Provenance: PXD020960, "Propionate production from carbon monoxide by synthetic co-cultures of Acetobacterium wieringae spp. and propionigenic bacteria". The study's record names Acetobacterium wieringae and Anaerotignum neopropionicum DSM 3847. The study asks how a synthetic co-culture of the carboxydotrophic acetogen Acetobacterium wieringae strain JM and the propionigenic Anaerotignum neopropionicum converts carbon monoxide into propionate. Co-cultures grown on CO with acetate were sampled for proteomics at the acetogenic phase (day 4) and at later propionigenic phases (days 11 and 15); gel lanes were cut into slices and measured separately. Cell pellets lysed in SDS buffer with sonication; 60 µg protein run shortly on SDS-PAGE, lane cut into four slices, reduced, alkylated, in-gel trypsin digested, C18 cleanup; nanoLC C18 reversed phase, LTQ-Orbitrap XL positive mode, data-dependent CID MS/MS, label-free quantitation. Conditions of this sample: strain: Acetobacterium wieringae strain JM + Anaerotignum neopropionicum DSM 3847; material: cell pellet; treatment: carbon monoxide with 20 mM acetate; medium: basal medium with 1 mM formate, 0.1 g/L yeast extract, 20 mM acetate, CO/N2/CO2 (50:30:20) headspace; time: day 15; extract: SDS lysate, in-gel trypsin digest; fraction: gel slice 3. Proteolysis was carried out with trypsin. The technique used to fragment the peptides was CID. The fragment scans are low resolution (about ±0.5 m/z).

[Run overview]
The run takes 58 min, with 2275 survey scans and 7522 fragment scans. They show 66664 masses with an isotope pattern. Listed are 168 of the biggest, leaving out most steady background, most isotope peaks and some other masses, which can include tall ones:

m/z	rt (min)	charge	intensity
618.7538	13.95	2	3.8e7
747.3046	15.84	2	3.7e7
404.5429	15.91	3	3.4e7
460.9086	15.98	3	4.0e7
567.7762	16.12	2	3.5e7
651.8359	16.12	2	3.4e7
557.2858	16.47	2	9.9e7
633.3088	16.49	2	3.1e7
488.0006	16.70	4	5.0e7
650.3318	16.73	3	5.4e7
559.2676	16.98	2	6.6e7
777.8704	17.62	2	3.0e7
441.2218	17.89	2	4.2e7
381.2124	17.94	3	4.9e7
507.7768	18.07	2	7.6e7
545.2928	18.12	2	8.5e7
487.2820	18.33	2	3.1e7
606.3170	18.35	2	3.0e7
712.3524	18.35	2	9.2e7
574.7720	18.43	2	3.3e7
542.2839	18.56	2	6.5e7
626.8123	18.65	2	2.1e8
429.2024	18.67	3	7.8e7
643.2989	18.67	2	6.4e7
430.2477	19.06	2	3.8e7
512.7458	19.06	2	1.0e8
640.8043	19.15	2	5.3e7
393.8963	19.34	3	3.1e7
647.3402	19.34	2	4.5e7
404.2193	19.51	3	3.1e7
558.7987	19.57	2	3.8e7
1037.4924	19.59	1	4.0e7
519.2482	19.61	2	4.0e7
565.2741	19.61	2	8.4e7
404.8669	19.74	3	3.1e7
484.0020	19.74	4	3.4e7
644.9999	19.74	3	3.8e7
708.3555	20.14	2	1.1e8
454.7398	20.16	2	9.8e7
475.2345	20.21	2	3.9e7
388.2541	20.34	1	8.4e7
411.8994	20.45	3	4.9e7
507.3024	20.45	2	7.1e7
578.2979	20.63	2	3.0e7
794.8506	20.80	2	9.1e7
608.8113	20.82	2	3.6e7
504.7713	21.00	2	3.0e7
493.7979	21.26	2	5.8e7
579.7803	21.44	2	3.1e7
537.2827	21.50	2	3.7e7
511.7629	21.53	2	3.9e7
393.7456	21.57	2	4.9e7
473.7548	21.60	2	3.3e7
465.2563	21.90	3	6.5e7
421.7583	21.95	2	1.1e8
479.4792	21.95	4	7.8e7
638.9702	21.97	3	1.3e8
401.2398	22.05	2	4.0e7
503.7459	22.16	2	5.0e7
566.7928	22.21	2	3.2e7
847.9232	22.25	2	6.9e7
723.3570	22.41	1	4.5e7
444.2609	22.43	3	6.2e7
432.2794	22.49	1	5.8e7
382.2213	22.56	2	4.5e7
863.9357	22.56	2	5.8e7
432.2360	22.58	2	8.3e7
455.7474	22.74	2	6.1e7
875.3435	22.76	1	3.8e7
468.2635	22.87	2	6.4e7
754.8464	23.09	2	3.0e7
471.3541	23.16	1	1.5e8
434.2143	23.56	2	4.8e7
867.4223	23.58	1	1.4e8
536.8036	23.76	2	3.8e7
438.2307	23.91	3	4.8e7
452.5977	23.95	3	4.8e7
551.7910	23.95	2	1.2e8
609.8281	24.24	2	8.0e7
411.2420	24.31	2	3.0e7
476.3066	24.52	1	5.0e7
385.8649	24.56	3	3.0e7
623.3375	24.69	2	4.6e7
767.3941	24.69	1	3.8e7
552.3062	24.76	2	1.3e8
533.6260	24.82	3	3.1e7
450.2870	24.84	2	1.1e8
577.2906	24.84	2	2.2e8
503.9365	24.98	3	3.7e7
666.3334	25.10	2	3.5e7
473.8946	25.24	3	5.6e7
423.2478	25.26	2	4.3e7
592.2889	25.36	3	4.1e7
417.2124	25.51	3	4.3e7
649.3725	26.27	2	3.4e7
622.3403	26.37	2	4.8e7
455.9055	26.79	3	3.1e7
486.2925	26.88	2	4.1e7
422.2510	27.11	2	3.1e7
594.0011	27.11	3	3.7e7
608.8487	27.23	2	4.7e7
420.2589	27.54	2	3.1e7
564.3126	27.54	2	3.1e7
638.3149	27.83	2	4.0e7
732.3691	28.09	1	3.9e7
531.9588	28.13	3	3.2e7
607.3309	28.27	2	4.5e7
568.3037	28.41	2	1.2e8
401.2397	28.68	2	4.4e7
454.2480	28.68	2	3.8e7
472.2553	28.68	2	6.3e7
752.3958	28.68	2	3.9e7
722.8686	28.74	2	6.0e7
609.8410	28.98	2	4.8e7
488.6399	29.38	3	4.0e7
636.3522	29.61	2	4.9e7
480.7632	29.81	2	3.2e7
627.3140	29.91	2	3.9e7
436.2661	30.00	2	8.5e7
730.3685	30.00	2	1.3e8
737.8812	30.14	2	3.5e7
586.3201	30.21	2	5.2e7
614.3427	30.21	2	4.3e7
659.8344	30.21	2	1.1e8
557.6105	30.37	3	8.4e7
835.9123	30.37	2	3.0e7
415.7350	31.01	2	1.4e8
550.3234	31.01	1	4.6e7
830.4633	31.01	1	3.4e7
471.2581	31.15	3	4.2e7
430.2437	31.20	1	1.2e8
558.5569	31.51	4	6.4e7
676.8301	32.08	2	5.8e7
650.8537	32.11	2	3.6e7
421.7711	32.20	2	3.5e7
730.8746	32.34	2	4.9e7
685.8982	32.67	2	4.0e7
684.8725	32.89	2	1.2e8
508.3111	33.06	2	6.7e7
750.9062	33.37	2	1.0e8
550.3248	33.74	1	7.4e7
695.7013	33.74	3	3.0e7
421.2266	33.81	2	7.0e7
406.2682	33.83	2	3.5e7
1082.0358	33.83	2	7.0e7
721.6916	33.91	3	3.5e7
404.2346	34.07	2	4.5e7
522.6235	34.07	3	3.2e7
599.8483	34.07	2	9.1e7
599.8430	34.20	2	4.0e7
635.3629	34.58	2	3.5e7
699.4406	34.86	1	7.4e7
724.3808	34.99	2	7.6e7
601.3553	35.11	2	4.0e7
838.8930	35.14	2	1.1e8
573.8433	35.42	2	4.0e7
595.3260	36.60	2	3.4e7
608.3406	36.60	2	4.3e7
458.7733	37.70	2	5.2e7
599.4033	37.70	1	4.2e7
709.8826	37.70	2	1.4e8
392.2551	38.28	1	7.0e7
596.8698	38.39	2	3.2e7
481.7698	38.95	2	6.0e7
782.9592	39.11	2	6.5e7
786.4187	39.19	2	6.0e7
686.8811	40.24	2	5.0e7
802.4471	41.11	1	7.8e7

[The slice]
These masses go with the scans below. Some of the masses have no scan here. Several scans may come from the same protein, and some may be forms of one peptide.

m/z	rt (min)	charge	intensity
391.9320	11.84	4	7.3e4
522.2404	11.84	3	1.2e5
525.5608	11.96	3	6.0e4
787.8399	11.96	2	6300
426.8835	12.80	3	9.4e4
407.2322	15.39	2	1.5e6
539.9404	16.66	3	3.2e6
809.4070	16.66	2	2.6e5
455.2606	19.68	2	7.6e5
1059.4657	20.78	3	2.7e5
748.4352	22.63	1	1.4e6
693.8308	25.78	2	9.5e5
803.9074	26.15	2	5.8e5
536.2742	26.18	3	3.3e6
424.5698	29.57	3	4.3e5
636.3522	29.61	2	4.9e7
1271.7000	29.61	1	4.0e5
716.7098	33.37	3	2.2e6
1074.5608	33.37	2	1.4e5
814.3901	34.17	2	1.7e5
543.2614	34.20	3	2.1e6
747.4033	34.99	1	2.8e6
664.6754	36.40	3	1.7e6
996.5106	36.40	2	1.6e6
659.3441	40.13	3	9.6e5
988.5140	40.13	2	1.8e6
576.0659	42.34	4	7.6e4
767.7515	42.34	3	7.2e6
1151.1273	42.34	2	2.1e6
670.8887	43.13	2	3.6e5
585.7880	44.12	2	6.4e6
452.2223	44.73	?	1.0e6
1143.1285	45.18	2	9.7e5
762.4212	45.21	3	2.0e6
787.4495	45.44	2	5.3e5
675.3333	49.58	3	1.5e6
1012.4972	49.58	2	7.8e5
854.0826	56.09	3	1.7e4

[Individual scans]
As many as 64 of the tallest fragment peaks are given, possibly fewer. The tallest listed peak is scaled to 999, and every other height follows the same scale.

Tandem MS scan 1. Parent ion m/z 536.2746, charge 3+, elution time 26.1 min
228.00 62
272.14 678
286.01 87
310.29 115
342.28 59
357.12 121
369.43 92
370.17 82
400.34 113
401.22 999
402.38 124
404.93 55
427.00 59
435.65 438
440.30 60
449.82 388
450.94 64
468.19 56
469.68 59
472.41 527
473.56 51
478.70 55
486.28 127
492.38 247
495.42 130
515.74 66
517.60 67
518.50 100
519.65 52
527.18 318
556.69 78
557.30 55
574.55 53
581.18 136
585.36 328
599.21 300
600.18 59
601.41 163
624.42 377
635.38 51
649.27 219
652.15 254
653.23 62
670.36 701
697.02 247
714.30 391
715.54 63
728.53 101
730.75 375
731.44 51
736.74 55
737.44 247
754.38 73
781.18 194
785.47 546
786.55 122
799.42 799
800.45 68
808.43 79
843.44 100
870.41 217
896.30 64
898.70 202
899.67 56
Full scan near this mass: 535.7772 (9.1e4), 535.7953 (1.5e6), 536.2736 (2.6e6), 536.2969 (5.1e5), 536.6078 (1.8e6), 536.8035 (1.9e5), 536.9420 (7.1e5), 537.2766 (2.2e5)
Proposed peptides:
- LREEAEAALENAYK [99%]
Source protein: V-type ATP synthase subunit D (ntpD, A0A136WD44, Anaerotignum neopropionicum)
Assigned peaks: 799.42 b7, 435.65 b8(2+), 624.42 y5, 730.75 b13(2+), 599.21 b5, 737.44 y6, 492.38 b9(2+), 649.27 b12(2+), 870.41 b8, 495.42 y4, 310.29 y2, 400.34 b7(2+), 728.53 b6, 369.43 y6(2+), 808.43 y7, 800.45 b7 13C, 440.30 y8(2+), 600.18 b5 13C, 404.93 y7(2+)

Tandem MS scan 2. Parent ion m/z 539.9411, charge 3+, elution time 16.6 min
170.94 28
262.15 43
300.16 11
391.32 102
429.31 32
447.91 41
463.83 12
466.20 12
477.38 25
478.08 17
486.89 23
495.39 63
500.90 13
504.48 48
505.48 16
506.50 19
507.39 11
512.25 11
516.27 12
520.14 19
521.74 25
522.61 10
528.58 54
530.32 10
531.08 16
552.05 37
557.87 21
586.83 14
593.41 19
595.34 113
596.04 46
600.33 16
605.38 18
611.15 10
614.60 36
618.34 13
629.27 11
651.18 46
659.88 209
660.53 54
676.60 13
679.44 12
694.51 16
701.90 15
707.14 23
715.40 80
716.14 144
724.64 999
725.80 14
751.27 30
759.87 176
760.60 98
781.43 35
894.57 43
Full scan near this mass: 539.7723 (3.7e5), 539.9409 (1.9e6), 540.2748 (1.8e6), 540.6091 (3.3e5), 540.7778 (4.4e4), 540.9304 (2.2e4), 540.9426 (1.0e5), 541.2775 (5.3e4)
Proposed peptides:
- VAEESIKENNLESR [99%]
Source protein: Multifunctional cyclase-dehydratase-3-O-methyl transferase TcmN (tcmN_2, A0A136WCP6, Anaerotignum neopropionicum)
Assigned peaks: 724.64 y12(2+), 659.88 y11(2+), 759.87 y13(2+), 595.34 y10(2+), 391.32 y3, 715.40 y6-NH3 or y12-H2O(2+), 495.39 y8(2+), 504.48 y4, 262.15 y2, 552.05 y9(2+), 614.60 b11(2+), 429.31 b4, 557.87 b10(2+), 505.48 y4 13C

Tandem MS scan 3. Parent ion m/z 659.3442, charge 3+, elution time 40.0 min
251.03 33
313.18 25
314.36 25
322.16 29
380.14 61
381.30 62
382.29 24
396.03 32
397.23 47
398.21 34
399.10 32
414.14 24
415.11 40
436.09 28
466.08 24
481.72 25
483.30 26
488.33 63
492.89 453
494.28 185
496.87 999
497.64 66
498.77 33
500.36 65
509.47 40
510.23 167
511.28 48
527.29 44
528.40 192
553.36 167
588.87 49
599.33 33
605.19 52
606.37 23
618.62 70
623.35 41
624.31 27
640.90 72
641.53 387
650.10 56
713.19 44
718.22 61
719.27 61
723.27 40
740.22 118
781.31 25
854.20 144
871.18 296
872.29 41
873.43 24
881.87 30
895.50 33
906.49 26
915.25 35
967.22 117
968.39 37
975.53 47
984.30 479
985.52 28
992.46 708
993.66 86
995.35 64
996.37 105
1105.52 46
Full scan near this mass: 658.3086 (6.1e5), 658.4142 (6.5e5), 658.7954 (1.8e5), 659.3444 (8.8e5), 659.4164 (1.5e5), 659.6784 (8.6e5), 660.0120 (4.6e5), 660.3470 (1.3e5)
Proposed peptides:
- VNALENVMIPNYQETIK [99%]
Source protein: V-type ATP synthase subunit D (ntpD, A0A136WD44, Anaerotignum neopropionicum)
Assigned peaks: 496.87 y8(2+), 992.46 y8, 984.30 b9, 492.89 b9(2+), 871.18 b8, 510.23 b5-NH3, 553.36 y9(2+), 854.20 b8-NH3, 740.22 b7, 993.66 y8 13C, 380.14 b4-H2O, 511.28 b5-NH3 13C, 1105.52 y9, 872.29 b8 13C, 881.87 y15(2+)

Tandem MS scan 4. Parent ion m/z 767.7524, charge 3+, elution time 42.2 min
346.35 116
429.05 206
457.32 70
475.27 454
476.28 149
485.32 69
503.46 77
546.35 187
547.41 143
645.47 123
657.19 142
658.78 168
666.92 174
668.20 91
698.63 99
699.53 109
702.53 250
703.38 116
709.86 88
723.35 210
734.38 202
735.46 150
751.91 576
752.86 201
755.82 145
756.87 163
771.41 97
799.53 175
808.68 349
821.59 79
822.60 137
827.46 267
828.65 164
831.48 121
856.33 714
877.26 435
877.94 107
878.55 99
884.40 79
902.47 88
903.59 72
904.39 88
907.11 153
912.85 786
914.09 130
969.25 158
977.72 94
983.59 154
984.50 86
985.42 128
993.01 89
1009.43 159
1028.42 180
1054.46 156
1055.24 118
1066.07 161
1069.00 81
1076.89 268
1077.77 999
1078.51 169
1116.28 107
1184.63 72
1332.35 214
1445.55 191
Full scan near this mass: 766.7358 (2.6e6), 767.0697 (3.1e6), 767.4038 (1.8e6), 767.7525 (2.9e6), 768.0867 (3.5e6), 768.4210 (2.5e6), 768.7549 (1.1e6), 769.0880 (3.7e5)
Proposed peptides:
- AVLSESVLGESLM[Oxidation]IPQQSVAVK [90%]
Source protein: V-type ATP synthase subunit D (ntpD, A0A136WD44, Anaerotignum neopropionicum)
Assigned peaks: 1077.77 b21(2+), 856.33 y8 or b9, 751.91 y14(2+), 808.68 y15(2+), 1332.35 b13, 723.35 y13(2+) or b14(2+), 1445.55 b14 or y13, 1028.42 b20(2+), 666.92 b13(2+), 658.78 y12(2+), 1066.07 y20(2+), 1009.43 y19(2+), 969.25 y9, 985.42 b10, 1116.28 y10, 668.20 b7-H2O, 993.01 b19(2+), 1069.00 b21-H2O(2+), 503.46 y5

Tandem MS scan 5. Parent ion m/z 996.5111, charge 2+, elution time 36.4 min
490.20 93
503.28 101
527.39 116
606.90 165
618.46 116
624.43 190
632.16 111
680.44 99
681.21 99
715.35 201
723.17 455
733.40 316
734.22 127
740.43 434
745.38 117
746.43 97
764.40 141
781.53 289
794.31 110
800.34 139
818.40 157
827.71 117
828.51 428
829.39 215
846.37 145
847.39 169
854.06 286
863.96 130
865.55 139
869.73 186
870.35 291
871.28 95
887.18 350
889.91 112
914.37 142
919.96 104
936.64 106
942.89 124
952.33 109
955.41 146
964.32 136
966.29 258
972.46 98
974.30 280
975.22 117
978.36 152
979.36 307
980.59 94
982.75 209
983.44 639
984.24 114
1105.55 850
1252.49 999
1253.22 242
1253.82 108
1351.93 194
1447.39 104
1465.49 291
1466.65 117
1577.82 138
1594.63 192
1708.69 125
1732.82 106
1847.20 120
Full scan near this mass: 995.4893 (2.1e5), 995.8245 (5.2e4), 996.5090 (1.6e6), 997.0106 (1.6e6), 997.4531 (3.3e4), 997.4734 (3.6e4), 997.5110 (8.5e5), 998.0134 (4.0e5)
Relative to scan 3, the neutral mass is about 16.00 Da heavier. Shared peaks include that scan's b7 and y9. Moved by the same mass, divided by the ion's charge: that scan's b8 to 887.18, y15(2+) to 889.91.
Proposed peptides:
- VNALENVM[Oxidation]IPNYQETIK [99%]
Source protein: V-type ATP synthase subunit D (ntpD, A0A136WD44, Anaerotignum neopropionicum)
Assigned peaks: 1252.49 y10, 1105.55 y9, 983.44 b9-NH3, 723.17 b7-NH3, 740.43 b7, 887.18 b8, 733.40 y12(2+), 870.35 b8-NH3, 1465.49 y12, 781.53 y6, 1594.63 y13, 764.40 y6-NH3, 1466.65 y12 13C, 527.39 b5, 618.46 y5, 984.24 b9-NH3 13C, 889.91 y15(2+), 1732.82 b15, 871.28 b8-NH3 13C, 490.20 y4

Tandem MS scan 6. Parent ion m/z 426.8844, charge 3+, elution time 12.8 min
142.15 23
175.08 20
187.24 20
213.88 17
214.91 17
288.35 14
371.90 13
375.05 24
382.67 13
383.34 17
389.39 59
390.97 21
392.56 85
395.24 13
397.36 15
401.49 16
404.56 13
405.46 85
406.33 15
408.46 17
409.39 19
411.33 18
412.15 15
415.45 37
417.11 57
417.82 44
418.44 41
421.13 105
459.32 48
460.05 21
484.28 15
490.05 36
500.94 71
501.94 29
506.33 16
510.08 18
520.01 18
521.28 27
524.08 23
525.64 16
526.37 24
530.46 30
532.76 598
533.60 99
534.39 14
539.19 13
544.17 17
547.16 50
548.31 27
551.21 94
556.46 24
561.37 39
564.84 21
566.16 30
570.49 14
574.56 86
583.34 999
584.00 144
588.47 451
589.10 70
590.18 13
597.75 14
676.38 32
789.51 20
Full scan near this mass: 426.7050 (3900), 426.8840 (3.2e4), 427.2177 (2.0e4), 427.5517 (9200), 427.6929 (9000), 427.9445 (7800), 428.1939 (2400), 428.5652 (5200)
Proposed peptides:
- ITM[Oxidation]KLEENER [99%]
Source protein: V-type ATP synthase subunit D (ntpD, A0A136WD44, Anaerotignum neopropionicum)
Assigned peaks: 583.34 y9(2+), 532.76 y8(2+), 421.13 parent-H2O(3+), 574.56 y9-H2O(2+) or y9-NH3(2+), 547.16 y4, 459.32 y7(2+), 490.05 b4, 676.38 y5, 175.08 y1

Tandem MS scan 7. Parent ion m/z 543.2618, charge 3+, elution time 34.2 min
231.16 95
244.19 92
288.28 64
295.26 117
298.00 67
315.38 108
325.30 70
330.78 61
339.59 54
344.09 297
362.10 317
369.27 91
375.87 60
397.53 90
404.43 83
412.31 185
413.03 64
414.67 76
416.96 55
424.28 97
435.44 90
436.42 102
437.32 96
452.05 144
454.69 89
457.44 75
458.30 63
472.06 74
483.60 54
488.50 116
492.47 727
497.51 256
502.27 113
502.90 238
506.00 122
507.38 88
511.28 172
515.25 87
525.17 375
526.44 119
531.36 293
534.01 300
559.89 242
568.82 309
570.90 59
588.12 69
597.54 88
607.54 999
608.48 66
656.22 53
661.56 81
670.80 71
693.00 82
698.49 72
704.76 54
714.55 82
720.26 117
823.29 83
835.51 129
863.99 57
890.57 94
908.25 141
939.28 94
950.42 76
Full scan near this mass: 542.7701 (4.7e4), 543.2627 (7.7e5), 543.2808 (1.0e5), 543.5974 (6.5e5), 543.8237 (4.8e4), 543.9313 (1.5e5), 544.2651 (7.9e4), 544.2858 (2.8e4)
Proposed peptides:
- TVHNPEDDLDGFIR [99%]
Source protein: Uncharacterized protein (ACWI_08280, A0A1F2PK20, Acetobacterium wieringae)
Assigned peaks: 607.54 y5, 492.47 y4, 568.82 b10(2+), 531.36 y9-H2O(2+) or b5-H2O, 559.89 b10-H2O(2+), 511.28 b9(2+), 452.05 b4, 908.25 b8, 835.51 y7, 720.26 y6, 502.27 b9-H2O(2+), 397.53 b7(2+), 435.44 y3, 454.69 b8(2+), 597.54 b11(2+), 714.55 y12(2+), 950.42 y8, 670.80 b12(2+), 608.48 y5 13C, 288.28 y2

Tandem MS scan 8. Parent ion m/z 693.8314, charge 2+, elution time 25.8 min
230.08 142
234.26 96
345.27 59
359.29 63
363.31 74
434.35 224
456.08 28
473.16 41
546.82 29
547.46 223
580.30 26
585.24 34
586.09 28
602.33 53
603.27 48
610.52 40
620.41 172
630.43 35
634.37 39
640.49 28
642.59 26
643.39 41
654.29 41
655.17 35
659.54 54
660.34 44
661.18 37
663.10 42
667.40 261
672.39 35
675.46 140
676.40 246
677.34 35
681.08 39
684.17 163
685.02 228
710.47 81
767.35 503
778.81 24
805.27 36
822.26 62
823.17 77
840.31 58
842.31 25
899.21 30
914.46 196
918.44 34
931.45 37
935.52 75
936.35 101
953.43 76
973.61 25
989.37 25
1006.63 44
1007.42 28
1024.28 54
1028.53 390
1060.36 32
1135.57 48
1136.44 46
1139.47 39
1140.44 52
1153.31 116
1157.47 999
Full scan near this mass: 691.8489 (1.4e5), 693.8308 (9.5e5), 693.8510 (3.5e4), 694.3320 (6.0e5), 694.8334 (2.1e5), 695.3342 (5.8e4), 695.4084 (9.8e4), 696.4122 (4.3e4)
Proposed peptides:
- TQENFGYIAESK [99%]
Source protein: Lipase (Class 3) (ACWI_29090, A0A1F2PGD2, Acetobacterium wieringae)
Assigned peaks: 1157.47 y10, 767.35 y7, 1028.53 y9, 685.02 parent-H2O(2+), 434.35 y4, 547.46 y5, 914.46 y8, 620.41 b5, 230.08 b2, 1153.31 b10, 936.35 b8-NH3, 234.26 y2, 710.47 y6, 953.43 b8, 935.52 b8-H2O, 363.31 y3, 359.29 b3, 822.26 b7-H2O, 345.27 y3-H2O, 840.31 b7, 602.33 b5-H2O, 1135.57 b10-H2O, 1006.63 b9-H2O, 473.16 b4, 1139.47 y10-H2O, 456.08 b4-NH3

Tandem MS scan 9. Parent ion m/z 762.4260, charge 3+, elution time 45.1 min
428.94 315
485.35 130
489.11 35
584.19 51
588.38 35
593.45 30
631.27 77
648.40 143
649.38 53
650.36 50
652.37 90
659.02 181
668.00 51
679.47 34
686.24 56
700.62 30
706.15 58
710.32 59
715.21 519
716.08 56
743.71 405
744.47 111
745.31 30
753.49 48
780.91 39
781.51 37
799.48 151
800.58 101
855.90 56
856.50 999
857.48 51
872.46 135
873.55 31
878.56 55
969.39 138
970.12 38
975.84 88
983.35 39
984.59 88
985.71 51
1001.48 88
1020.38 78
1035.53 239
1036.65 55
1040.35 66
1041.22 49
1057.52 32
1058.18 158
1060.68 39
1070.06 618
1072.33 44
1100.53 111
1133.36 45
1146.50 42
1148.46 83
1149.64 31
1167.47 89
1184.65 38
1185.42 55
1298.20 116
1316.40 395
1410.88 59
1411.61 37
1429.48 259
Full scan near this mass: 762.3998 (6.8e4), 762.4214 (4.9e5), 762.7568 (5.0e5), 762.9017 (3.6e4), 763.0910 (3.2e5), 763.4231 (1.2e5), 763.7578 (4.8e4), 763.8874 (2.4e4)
Relative to scan 4, this peptide measures about 15.98 Da lighter. Shared peaks include that scan's y9. Moved by the same mass, divided by the ion's charge: that scan's b13 to 1316.40, b13(2+) to 659.02, b20(2+) to 1020.38, b21(2+) to 1070.06, y10 to 1100.53.
Proposed peptides:
- AVLSESVLGESLMIPQQSVAVK [90%]
Source protein: V-type ATP synthase subunit D (ntpD, A0A136WD44, Anaerotignum neopropionicum)
Assigned peaks: 856.50 y8 or b9, 1070.06 b21(2+), 715.21 y13(2+) or b14(2+), 743.71 y14(2+), 1316.40 b13, 428.94 y8(2+) or b9(2+), 1429.48 y13 or b14, 659.02 b13(2+), 1058.18 y20(2+), 799.48 b8, 969.39 y9, 485.35 y9(2+) or y5-H2O, 1100.53 y10, 1167.47 b12-H2O, 975.84 b19-H2O(2+), 1001.48 y19(2+), 1020.38 b20(2+), 631.27 y6, 686.24 b7, 1185.42 b12, 1072.33 b11, 593.45 b12(2+)

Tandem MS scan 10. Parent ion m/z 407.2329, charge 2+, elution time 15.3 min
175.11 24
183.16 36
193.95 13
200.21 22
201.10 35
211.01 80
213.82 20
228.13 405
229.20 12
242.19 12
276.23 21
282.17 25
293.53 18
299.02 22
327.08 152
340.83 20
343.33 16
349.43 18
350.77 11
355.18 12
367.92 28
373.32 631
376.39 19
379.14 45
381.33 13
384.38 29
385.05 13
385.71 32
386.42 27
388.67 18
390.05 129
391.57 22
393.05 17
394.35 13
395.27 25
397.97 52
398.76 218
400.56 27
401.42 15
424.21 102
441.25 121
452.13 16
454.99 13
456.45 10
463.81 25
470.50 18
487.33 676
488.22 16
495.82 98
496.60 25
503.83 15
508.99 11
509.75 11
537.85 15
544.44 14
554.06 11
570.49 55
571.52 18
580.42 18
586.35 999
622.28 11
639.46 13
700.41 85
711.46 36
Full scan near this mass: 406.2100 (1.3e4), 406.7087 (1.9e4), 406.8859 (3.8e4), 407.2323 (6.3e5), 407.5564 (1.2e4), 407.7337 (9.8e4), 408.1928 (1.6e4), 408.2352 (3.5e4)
Proposed peptides:
- LNVNPTR [99%]
Source protein: V-type ATP synthase subunit D (ntpD, A0A136WD44, Anaerotignum neopropionicum)
Assigned peaks: 586.35 y5, 487.33 y4, 373.32 y3, 228.13 b2, 327.08 b3, 441.25 b4, 424.21 b4-NH3, 700.41 y6, 175.11 y1, 200.21 a2, 276.23 y2, 488.22 y4 13C

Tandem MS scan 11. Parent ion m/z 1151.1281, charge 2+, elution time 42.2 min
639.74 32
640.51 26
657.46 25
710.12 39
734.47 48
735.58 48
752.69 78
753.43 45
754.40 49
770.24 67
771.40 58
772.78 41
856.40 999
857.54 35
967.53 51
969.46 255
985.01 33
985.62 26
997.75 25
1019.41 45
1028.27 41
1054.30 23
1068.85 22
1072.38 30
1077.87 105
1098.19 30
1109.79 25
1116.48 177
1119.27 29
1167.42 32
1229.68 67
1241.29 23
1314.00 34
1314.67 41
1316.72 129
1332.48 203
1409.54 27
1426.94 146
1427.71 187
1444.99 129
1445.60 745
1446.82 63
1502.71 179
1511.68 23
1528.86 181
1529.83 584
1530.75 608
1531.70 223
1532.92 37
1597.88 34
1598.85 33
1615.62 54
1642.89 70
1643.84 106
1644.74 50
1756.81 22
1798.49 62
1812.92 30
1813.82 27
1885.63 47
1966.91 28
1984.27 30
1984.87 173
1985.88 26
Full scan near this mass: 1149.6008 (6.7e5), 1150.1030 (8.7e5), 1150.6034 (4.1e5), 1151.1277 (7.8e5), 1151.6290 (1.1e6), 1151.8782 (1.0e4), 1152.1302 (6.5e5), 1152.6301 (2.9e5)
The same neutral mass as scan 4, at another charge and at about the same time. Recurring here: scan 4's b13, y9 and y10.
Proposed peptides:
- AVLSESVLGESLM[Oxidation]IPQQSVAVK [99%]
Source protein: V-type ATP synthase subunit D (ntpD, A0A136WD44, Anaerotignum neopropionicum)
Assigned peaks: 856.40 y8 or b9, 1445.60 y13, 969.46 y9, 1332.48 b13, 1427.71 b14-H2O or y13-H2O, 1502.71 y14, 1116.48 y10, 1984.87 b19, 1316.72 y12, 1229.68 y11, 967.53 b10-H2O, 1314.67 b13-H2O, 1597.88 y15-H2O, 1598.85 y15-H2O 13C, 1167.42 b12-H2O, 1072.38 b11, 1966.91 b19-H2O, 1985.88 b19 13C

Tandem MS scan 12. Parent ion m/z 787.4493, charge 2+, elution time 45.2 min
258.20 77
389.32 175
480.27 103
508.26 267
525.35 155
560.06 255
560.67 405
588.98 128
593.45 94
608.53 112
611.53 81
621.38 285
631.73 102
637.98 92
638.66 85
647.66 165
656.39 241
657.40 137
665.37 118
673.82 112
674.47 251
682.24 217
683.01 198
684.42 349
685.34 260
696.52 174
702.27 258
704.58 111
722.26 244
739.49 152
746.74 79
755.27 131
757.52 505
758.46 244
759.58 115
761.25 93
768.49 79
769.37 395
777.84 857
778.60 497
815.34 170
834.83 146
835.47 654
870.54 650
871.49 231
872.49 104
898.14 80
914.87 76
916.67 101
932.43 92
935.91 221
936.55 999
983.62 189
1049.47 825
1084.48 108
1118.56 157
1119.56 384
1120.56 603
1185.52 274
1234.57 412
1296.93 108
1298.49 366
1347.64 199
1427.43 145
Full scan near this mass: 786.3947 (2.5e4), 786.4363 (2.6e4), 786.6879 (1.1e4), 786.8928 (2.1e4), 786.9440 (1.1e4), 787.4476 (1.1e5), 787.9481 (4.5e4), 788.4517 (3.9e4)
Proposed peptides:
- LLLNALTGM[Oxidation]ELLEK [99%]
Source protein: Multifunctional cyclase-dehydratase-3-O-methyl transferase TcmN (tcmN_2, A0A136WCP6, Anaerotignum neopropionicum)
Assigned peaks: 936.55 y8, 1049.47 y9, 835.47 y7, 1120.56 y10, 1234.57 y11, 560.67 y10(2+), 1298.49 b12, 621.38 b6-NH3, 1185.52 b11, 508.26 b5-NH3, 674.47 y12(2+), 1347.64 y12, 389.32 y3, 525.35 b5, 739.49 b7, 761.25 y6-NH3, 768.49 a8, 258.20 y2-H2O

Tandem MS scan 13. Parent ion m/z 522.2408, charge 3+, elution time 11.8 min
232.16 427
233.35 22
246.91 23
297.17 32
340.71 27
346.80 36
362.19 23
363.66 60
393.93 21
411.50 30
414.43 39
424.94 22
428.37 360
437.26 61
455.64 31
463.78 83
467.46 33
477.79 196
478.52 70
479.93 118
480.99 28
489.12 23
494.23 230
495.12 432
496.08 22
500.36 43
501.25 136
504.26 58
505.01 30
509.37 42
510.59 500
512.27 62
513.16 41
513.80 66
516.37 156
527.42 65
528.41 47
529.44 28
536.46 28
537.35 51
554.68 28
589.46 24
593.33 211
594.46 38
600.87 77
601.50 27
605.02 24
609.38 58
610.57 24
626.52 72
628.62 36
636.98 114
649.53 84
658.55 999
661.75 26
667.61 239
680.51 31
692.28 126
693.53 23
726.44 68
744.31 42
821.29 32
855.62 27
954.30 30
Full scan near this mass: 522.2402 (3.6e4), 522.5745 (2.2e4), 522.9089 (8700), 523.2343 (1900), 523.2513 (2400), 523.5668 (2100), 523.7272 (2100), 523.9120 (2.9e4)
Proposed peptides:
- EYAKDHEVVM[Oxidation]DGR [99%]
Source protein: Cytidylate kinase (cmk, A0A1F2PIP9, Acetobacterium wieringae)
Assigned peaks: 658.55 b11-H2O(2+), 232.16 y2, 428.37 b7-H2O(2+), 667.61 b11(2+), 494.23 y4, 593.33 y5, 477.79 b8-H2O(2+), 516.37 parent-H2O(3+), 692.28 y6, 479.93 y8(2+), 636.98 y11(2+), 437.26 b7(2+), 537.35 y9(2+), 744.31 b6, 594.46 y5 13C, 346.80 y6(2+)

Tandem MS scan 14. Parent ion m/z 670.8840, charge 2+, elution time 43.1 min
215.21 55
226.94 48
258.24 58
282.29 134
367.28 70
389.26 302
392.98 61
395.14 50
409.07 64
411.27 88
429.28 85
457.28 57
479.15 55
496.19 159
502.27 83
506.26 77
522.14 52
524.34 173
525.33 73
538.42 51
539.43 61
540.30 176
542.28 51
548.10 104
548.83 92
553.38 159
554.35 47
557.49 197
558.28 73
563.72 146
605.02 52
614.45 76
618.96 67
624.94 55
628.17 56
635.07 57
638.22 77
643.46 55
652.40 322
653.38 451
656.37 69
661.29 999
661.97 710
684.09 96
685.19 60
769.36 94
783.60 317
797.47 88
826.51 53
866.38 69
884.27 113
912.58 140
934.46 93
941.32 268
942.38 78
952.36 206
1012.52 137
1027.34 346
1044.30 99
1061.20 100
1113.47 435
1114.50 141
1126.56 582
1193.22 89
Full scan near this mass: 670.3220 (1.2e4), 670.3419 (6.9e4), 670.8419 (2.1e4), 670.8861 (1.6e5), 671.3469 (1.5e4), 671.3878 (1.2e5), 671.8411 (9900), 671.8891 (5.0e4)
Proposed peptides:
- LTVDEIPAILEK [99%]
Source protein: NAD(P)H-dependent oxidoreductase subunit E (hndA_2, A0A1F2PKN6, Acetobacterium wieringae)
Assigned peaks: 661.97 parent-H2O(2+), 1126.56 y10, 653.38 b6-H2O or y6-NH3, 1027.34 y9, 783.60 y7, 389.26 y3, 952.36 b9, 540.30 b5-H2O, 563.72 y10(2+), 912.58 y8, 934.46 b9-H2O, 411.27 b4-H2O, 429.28 b4, 502.27 y4, 614.45 y11(2+), 258.24 y2-H2O, 215.21 b2

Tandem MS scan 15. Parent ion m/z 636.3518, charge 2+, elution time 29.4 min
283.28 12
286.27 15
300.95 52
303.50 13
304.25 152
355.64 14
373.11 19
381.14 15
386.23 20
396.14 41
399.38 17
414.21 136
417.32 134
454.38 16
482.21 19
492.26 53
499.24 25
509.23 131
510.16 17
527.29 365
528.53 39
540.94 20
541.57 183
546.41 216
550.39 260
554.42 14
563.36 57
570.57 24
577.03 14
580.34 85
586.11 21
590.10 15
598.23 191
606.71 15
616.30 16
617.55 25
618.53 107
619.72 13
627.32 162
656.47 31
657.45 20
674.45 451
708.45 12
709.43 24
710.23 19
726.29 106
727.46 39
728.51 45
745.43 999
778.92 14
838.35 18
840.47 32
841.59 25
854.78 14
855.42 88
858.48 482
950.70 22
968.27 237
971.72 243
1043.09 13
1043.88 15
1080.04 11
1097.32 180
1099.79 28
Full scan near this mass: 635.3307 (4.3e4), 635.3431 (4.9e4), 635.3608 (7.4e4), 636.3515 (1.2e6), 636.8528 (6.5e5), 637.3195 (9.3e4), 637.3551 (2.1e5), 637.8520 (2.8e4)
Proposed peptides:
- TAQLLAQEIER [99%]
Source protein: V-type ATP synthase subunit D (ntpD, A0A136WD44, Anaerotignum neopropionicum)
Assigned peaks: 745.43 y6, 858.48 y7, 674.45 y5, 527.29 b5, 550.39 y9(2+), 971.72 y8, 968.27 b9, 546.41 y4, 598.23 b6, 541.57 y9-H2O(2+), 1097.32 b10, 627.32 parent-H2O(2+), 304.25 y2, 414.21 b4, 417.32 y3, 509.23 b5-H2O, 726.29 b7, 855.42 b8, 580.34 b6-H2O, 300.95 b3, 396.14 b4-H2O, 840.47 y7-H2O, 656.47 y5-H2O, 499.24 a5, 709.43 b7-NH3, 950.70 b9-H2O, 586.11 y10(2+), 510.16 b5-H2O 13C

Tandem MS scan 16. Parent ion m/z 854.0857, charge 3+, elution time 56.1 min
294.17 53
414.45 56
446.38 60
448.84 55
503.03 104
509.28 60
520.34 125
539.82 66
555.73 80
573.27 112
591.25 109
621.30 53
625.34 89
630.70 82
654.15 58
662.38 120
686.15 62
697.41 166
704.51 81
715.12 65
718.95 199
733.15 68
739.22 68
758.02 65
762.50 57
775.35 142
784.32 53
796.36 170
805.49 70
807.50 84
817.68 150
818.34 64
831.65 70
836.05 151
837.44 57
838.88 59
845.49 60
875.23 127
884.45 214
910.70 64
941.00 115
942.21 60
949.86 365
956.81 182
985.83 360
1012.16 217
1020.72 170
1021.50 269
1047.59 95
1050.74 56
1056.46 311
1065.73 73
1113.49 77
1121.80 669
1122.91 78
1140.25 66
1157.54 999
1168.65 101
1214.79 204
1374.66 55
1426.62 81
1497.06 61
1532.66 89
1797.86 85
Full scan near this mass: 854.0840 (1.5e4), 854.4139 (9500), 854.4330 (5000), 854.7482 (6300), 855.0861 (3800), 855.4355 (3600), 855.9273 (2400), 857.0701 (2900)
Proposed peptides:
- QLQSSSPGFGPEAIDLSALAAAMANN [60%]
Source protein: Lipase (Class 3) (ACWI_29090, A0A1F2PGD2, Acetobacterium wieringae), if the peptide is right
Assigned peaks: 1157.54 b24(2+), 1121.80 b23(2+), 949.86 b19(2+), 985.83 b20(2+), 1056.46 b22(2+), 1021.50 b21(2+), 1012.16 b21-H2O(2+), 884.45 b18-H2O(2+), 1214.79 b25(2+), 775.35 y8, 520.34 y5, 662.38 y7, 941.00 b19-H2O(2+), 573.27 y6-H2O, 591.25 y6, 1047.59 b22-H2O(2+), 805.49 b16-H2O(2+), 758.02 b15(2+)

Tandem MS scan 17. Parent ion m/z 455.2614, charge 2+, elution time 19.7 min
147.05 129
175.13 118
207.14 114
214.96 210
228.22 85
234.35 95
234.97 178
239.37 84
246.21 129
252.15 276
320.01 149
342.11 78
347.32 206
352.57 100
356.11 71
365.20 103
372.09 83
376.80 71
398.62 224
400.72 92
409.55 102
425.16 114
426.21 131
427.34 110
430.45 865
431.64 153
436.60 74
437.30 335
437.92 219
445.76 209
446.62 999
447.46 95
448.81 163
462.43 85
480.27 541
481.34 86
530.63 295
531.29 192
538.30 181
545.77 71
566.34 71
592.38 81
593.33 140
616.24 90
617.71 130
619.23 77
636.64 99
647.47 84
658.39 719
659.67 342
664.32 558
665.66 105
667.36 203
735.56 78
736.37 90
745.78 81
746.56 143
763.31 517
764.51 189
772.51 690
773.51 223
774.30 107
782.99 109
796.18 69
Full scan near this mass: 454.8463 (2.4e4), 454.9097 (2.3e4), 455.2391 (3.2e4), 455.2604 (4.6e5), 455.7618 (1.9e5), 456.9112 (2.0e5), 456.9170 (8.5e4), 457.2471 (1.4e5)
Proposed peptides:
- HNLDLAVK [99%]
Source protein: Multifunctional cyclase-dehydratase-3-O-methyl transferase TcmN (tcmN_2, A0A136WCP6, Anaerotignum neopropionicum)
Assigned peaks: 446.62 parent-H2O(2+), 430.45 y4, 658.39 y6, 772.51 y7, 664.32 b6, 480.27 b4, 763.31 b7, 252.15 b2, 773.51 y7 13C, 347.32 b3-H2O, 764.51 b7 13C, 234.97 b2-NH3, 431.64 y4 13C, 593.33 b5, 147.05 y1, 246.21 y2, 365.20 b3, 481.34 b4 13C, 228.22 y2-H2O, 735.56 a7

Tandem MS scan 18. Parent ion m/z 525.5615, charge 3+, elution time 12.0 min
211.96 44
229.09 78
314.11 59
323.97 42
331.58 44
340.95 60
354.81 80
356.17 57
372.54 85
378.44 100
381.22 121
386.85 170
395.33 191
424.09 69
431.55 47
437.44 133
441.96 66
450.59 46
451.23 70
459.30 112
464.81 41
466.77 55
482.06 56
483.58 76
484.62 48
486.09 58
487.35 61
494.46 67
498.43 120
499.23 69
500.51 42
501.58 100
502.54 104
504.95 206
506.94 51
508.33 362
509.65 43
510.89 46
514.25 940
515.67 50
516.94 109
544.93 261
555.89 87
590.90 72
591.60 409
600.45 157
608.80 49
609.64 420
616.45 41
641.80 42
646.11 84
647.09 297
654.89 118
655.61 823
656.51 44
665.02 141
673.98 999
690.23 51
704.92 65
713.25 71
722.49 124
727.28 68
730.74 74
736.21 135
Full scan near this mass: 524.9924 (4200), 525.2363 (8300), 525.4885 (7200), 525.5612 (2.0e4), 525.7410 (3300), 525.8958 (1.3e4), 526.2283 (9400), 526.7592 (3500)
Proposed peptides:
- NNEESQC[Carbamidomethyl]C[Carbamidomethyl]VAVHK [99%]
Source protein: Uncharacterized protein (ACWI_18570, A0A1F2PHW4, Acetobacterium wieringae)
Assigned peaks: 673.98 y11(2+), 609.64 y10(2+), 544.93 y9(2+), 600.45 y10-H2O(2+), 437.44 y7(2+), 501.58 y8(2+), 646.11 b11(2+), 229.09 b2, 713.25 y6

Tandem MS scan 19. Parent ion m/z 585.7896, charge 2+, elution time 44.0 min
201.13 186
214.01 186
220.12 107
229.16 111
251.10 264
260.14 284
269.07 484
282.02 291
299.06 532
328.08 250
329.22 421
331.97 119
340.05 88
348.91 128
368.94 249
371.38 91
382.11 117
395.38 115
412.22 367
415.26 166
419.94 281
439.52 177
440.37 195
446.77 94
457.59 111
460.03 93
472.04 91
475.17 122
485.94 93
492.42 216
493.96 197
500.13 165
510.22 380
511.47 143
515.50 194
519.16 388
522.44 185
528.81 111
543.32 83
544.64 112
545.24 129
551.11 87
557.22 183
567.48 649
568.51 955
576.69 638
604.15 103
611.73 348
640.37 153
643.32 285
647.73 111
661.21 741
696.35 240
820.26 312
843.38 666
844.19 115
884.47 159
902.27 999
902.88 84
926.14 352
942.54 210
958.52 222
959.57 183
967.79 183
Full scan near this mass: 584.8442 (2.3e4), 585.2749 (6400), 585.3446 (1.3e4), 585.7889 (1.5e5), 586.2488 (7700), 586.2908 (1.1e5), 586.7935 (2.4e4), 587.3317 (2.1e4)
Proposed peptides:
- VEVM[Oxidation]TGDYLK [40%]
Source protein: Multifunctional cyclase-dehydratase-3-O-methyl transferase TcmN (tcmN_2, A0A136WCP6, Anaerotignum neopropionicum), if the peptide is right
Assigned peaks: 843.38 y7, 576.69 parent-H2O(2+), 260.14 y2, 328.08 b3, 696.35 y6, 942.54 y8, 201.13 a2, 348.91 y6(2+), 475.17 b4, 844.19 y7 13C, 229.16 b2

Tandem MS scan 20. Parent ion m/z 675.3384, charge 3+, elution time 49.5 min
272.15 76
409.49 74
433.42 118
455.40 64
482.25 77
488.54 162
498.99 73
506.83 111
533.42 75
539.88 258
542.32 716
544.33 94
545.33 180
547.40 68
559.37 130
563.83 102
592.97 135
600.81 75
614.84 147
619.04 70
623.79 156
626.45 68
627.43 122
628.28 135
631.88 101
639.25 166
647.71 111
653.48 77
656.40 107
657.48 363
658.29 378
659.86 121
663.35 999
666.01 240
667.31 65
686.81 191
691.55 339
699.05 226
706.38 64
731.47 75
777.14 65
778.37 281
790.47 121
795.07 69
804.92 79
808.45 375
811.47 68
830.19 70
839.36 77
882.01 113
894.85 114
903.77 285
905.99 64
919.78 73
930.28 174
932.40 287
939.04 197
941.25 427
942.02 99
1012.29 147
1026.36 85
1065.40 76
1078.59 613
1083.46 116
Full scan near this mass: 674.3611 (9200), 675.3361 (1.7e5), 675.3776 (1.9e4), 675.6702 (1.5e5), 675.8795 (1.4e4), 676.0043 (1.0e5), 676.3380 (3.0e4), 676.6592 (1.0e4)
Proposed peptides:
- AASDALVAALEAYSGADTEAK [90%]
Source protein: Pyruvate:ferredoxin oxidoreductase (nifJ_3, A0A136WEC6, Anaerotignum neopropionicum)
Assigned peaks: 663.35 y13(2+), 542.32 b12(2+), 941.25 y9, 658.29 b14-H2O(2+), 932.40 y19-H2O(2+), 903.77 b19(2+), 778.37 y8, 699.05 y14(2+) or b8, 686.81 b15-H2O(2+), 930.28 b20-H2O(2+), 623.79 b13(2+), 1012.29 y10 or b11, 614.84 b13-H2O(2+), 628.28 b7, 1083.46 b12, 894.85 b19-H2O(2+), 506.83 y10(2+) or b11(2+), 804.92 y16(2+), 839.36 b18(2+), 1065.40 b12-H2O, 731.47 b16(2+), 667.31 b14(2+)

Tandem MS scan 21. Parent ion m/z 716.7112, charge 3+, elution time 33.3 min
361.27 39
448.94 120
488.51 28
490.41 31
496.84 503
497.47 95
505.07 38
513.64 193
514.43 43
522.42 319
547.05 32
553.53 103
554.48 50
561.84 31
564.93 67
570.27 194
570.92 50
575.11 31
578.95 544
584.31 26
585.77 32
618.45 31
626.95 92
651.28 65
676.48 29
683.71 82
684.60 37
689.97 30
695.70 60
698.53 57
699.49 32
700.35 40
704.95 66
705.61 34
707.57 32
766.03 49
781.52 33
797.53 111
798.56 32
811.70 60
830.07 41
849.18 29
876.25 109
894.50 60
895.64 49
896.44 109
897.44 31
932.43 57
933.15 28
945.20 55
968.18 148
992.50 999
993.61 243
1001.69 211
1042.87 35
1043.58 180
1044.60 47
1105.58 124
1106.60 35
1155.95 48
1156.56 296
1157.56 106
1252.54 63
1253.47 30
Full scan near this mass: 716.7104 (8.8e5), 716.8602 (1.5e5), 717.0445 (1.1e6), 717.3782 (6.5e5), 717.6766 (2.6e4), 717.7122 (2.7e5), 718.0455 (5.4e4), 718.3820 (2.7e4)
Against scan 5, the neutral mass is about 156.10 Da heavier. Recurring here: that scan's y4, y6, y9 and y10. Moved by the same mass: scan 5's b7 to 896.44 (b8 here), b8 to 1043.58 (b9 here).
Proposed peptides:
- RVNALENVM[Oxidation]IPNYQETIK [99%]
Source protein: V-type ATP synthase subunit D (ntpD, A0A136WD44, Anaerotignum neopropionicum)
Assigned peaks: 992.50 y8, 578.95 b10(2+), 496.84 y8(2+), 522.42 b9(2+), 1156.56 b10, 993.61 y8 13C, 1001.69 b17(2+), 570.27 b10-NH3(2+) or b10-H2O(2+), 513.64 b9-H2O(2+) or b9-NH3(2+), 1043.58 b9, 1105.58 y9, 448.94 b8(2+), 797.53 b7, 896.44 b8, 1157.56 b10 13C, 553.53 y9(2+), 626.95 y10(2+), 1252.54 y10, 894.50 b15(2+), 945.20 b16(2+), 766.03 b13(2+), 1044.60 b9 13C, 830.07 b14(2+), 361.27 y3, 1106.60 y9 13C, 781.52 y6, 798.56 b7 13C, 490.41 y4, 897.44 b8 13C, 676.48 y11(2+)

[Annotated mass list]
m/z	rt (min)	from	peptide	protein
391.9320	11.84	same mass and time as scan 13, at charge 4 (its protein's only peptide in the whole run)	EYAKDHEVVM[Oxidation]DGR	cmk (rests on one peptide)
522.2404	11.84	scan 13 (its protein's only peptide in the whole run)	EYAKDHEVVM[Oxidation]DGR	cmk (rests on one peptide)
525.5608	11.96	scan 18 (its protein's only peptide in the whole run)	NNEESQC[Carbamidomethyl]C[Carbamidomethyl]VAVHK	Uncharacterized protein (A0A1F2PHW4) (rests on one peptide)
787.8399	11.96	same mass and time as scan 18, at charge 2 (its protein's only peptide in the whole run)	NNEESQC[Carbamidomethyl]C[Carbamidomethyl]VAVHK	Uncharacterized protein (A0A1F2PHW4) (rests on one peptide)
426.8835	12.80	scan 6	ITM[Oxidation]KLEENER	ntpD
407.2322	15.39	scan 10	LNVNPTR	ntpD
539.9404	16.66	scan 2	VAEESIKENNLESR	Multifunctional cyclase-dehydratase-3-O-methyl transferase TcmN (A0A136WCP6)
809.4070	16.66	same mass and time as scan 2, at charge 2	VAEESIKENNLESR	Multifunctional cyclase-dehydratase-3-O-methyl transferase TcmN (A0A136WCP6)
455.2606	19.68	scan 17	HNLDLAVK	Multifunctional cyclase-dehydratase-3-O-methyl transferase TcmN (A0A136WCP6)
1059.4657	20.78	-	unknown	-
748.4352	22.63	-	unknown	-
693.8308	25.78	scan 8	TQENFGYIAESK	Lipase (Class 3) (A0A1F2PGD2)
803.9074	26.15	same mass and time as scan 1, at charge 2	LREEAEAALENAYK	ntpD
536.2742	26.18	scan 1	LREEAEAALENAYK	ntpD
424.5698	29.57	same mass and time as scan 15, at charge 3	TAQLLAQEIER	ntpD
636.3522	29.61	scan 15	TAQLLAQEIER	ntpD
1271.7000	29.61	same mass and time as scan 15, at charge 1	TAQLLAQEIER	ntpD
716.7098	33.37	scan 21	RVNALENVM[Oxidation]IPNYQETIK	ntpD
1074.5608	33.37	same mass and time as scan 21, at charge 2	RVNALENVM[Oxidation]IPNYQETIK	ntpD
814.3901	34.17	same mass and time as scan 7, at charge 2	TVHNPEDDLDGFIR	Uncharacterized protein (A0A1F2PK20)
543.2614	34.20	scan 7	TVHNPEDDLDGFIR	Uncharacterized protein (A0A1F2PK20)
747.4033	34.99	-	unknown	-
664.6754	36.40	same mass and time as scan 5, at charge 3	VNALENVM[Oxidation]IPNYQETIK	ntpD
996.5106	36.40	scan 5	VNALENVM[Oxidation]IPNYQETIK	ntpD
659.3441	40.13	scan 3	VNALENVMIPNYQETIK	ntpD
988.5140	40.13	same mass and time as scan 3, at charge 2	VNALENVMIPNYQETIK	ntpD
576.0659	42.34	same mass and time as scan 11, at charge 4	AVLSESVLGESLM[Oxidation]IPQQSVAVK	ntpD
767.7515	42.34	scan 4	AVLSESVLGESLM[Oxidation]IPQQSVAVK	ntpD
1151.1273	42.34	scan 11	AVLSESVLGESLM[Oxidation]IPQQSVAVK	ntpD
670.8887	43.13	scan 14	LTVDEIPAILEK	NAD(P)H-dependent oxidoreductase subunit E (A0A1F2PKN6)
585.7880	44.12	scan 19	VEVM[Oxidation]TGDYLK (only a guess)	Multifunctional cyclase-dehydratase-3-O-methyl transferase TcmN (A0A136WCP6), if the peptide is right
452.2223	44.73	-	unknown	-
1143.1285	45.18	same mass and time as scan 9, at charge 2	AVLSESVLGESLMIPQQSVAVK	ntpD
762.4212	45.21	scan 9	AVLSESVLGESLMIPQQSVAVK	ntpD
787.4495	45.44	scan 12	LLLNALTGM[Oxidation]ELLEK	Multifunctional cyclase-dehydratase-3-O-methyl transferase TcmN (A0A136WCP6)
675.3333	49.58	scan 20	AASDALVAALEAYSGADTEAK	Pyruvate:ferredoxin oxidoreductase (A0A136WEC6)
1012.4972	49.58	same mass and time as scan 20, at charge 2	AASDALVAALEAYSGADTEAK	Pyruvate:ferredoxin oxidoreductase (A0A136WEC6)
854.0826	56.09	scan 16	QLQSSSPGFGPEAIDLSALAAAMANN (uncertain)	Lipase (Class 3) (A0A1F2PGD2), if the peptide is right

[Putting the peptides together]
- Scans 1, 3, 4, 5, 6, 9, 10, 11, 15 and 21: 7 peptides of V-type ATP synthase subunit D (ntpD, A0A136WD44, Anaerotignum neopropionicum). These scans cover residues 4-10, 51-64, 71-92, 152-162, 166-183 and 185-194 of its 224 residues.
- Scans 2, 12 and 17: 3 peptides of Multifunctional cyclase-dehydratase-3-O-methyl transferase TcmN (tcmN_2, A0A136WCP6, Anaerotignum neopropionicum). These scans cover residues 61-74, 208-221 and 252-259 of its 340 residues. Scan 19 may belong here too.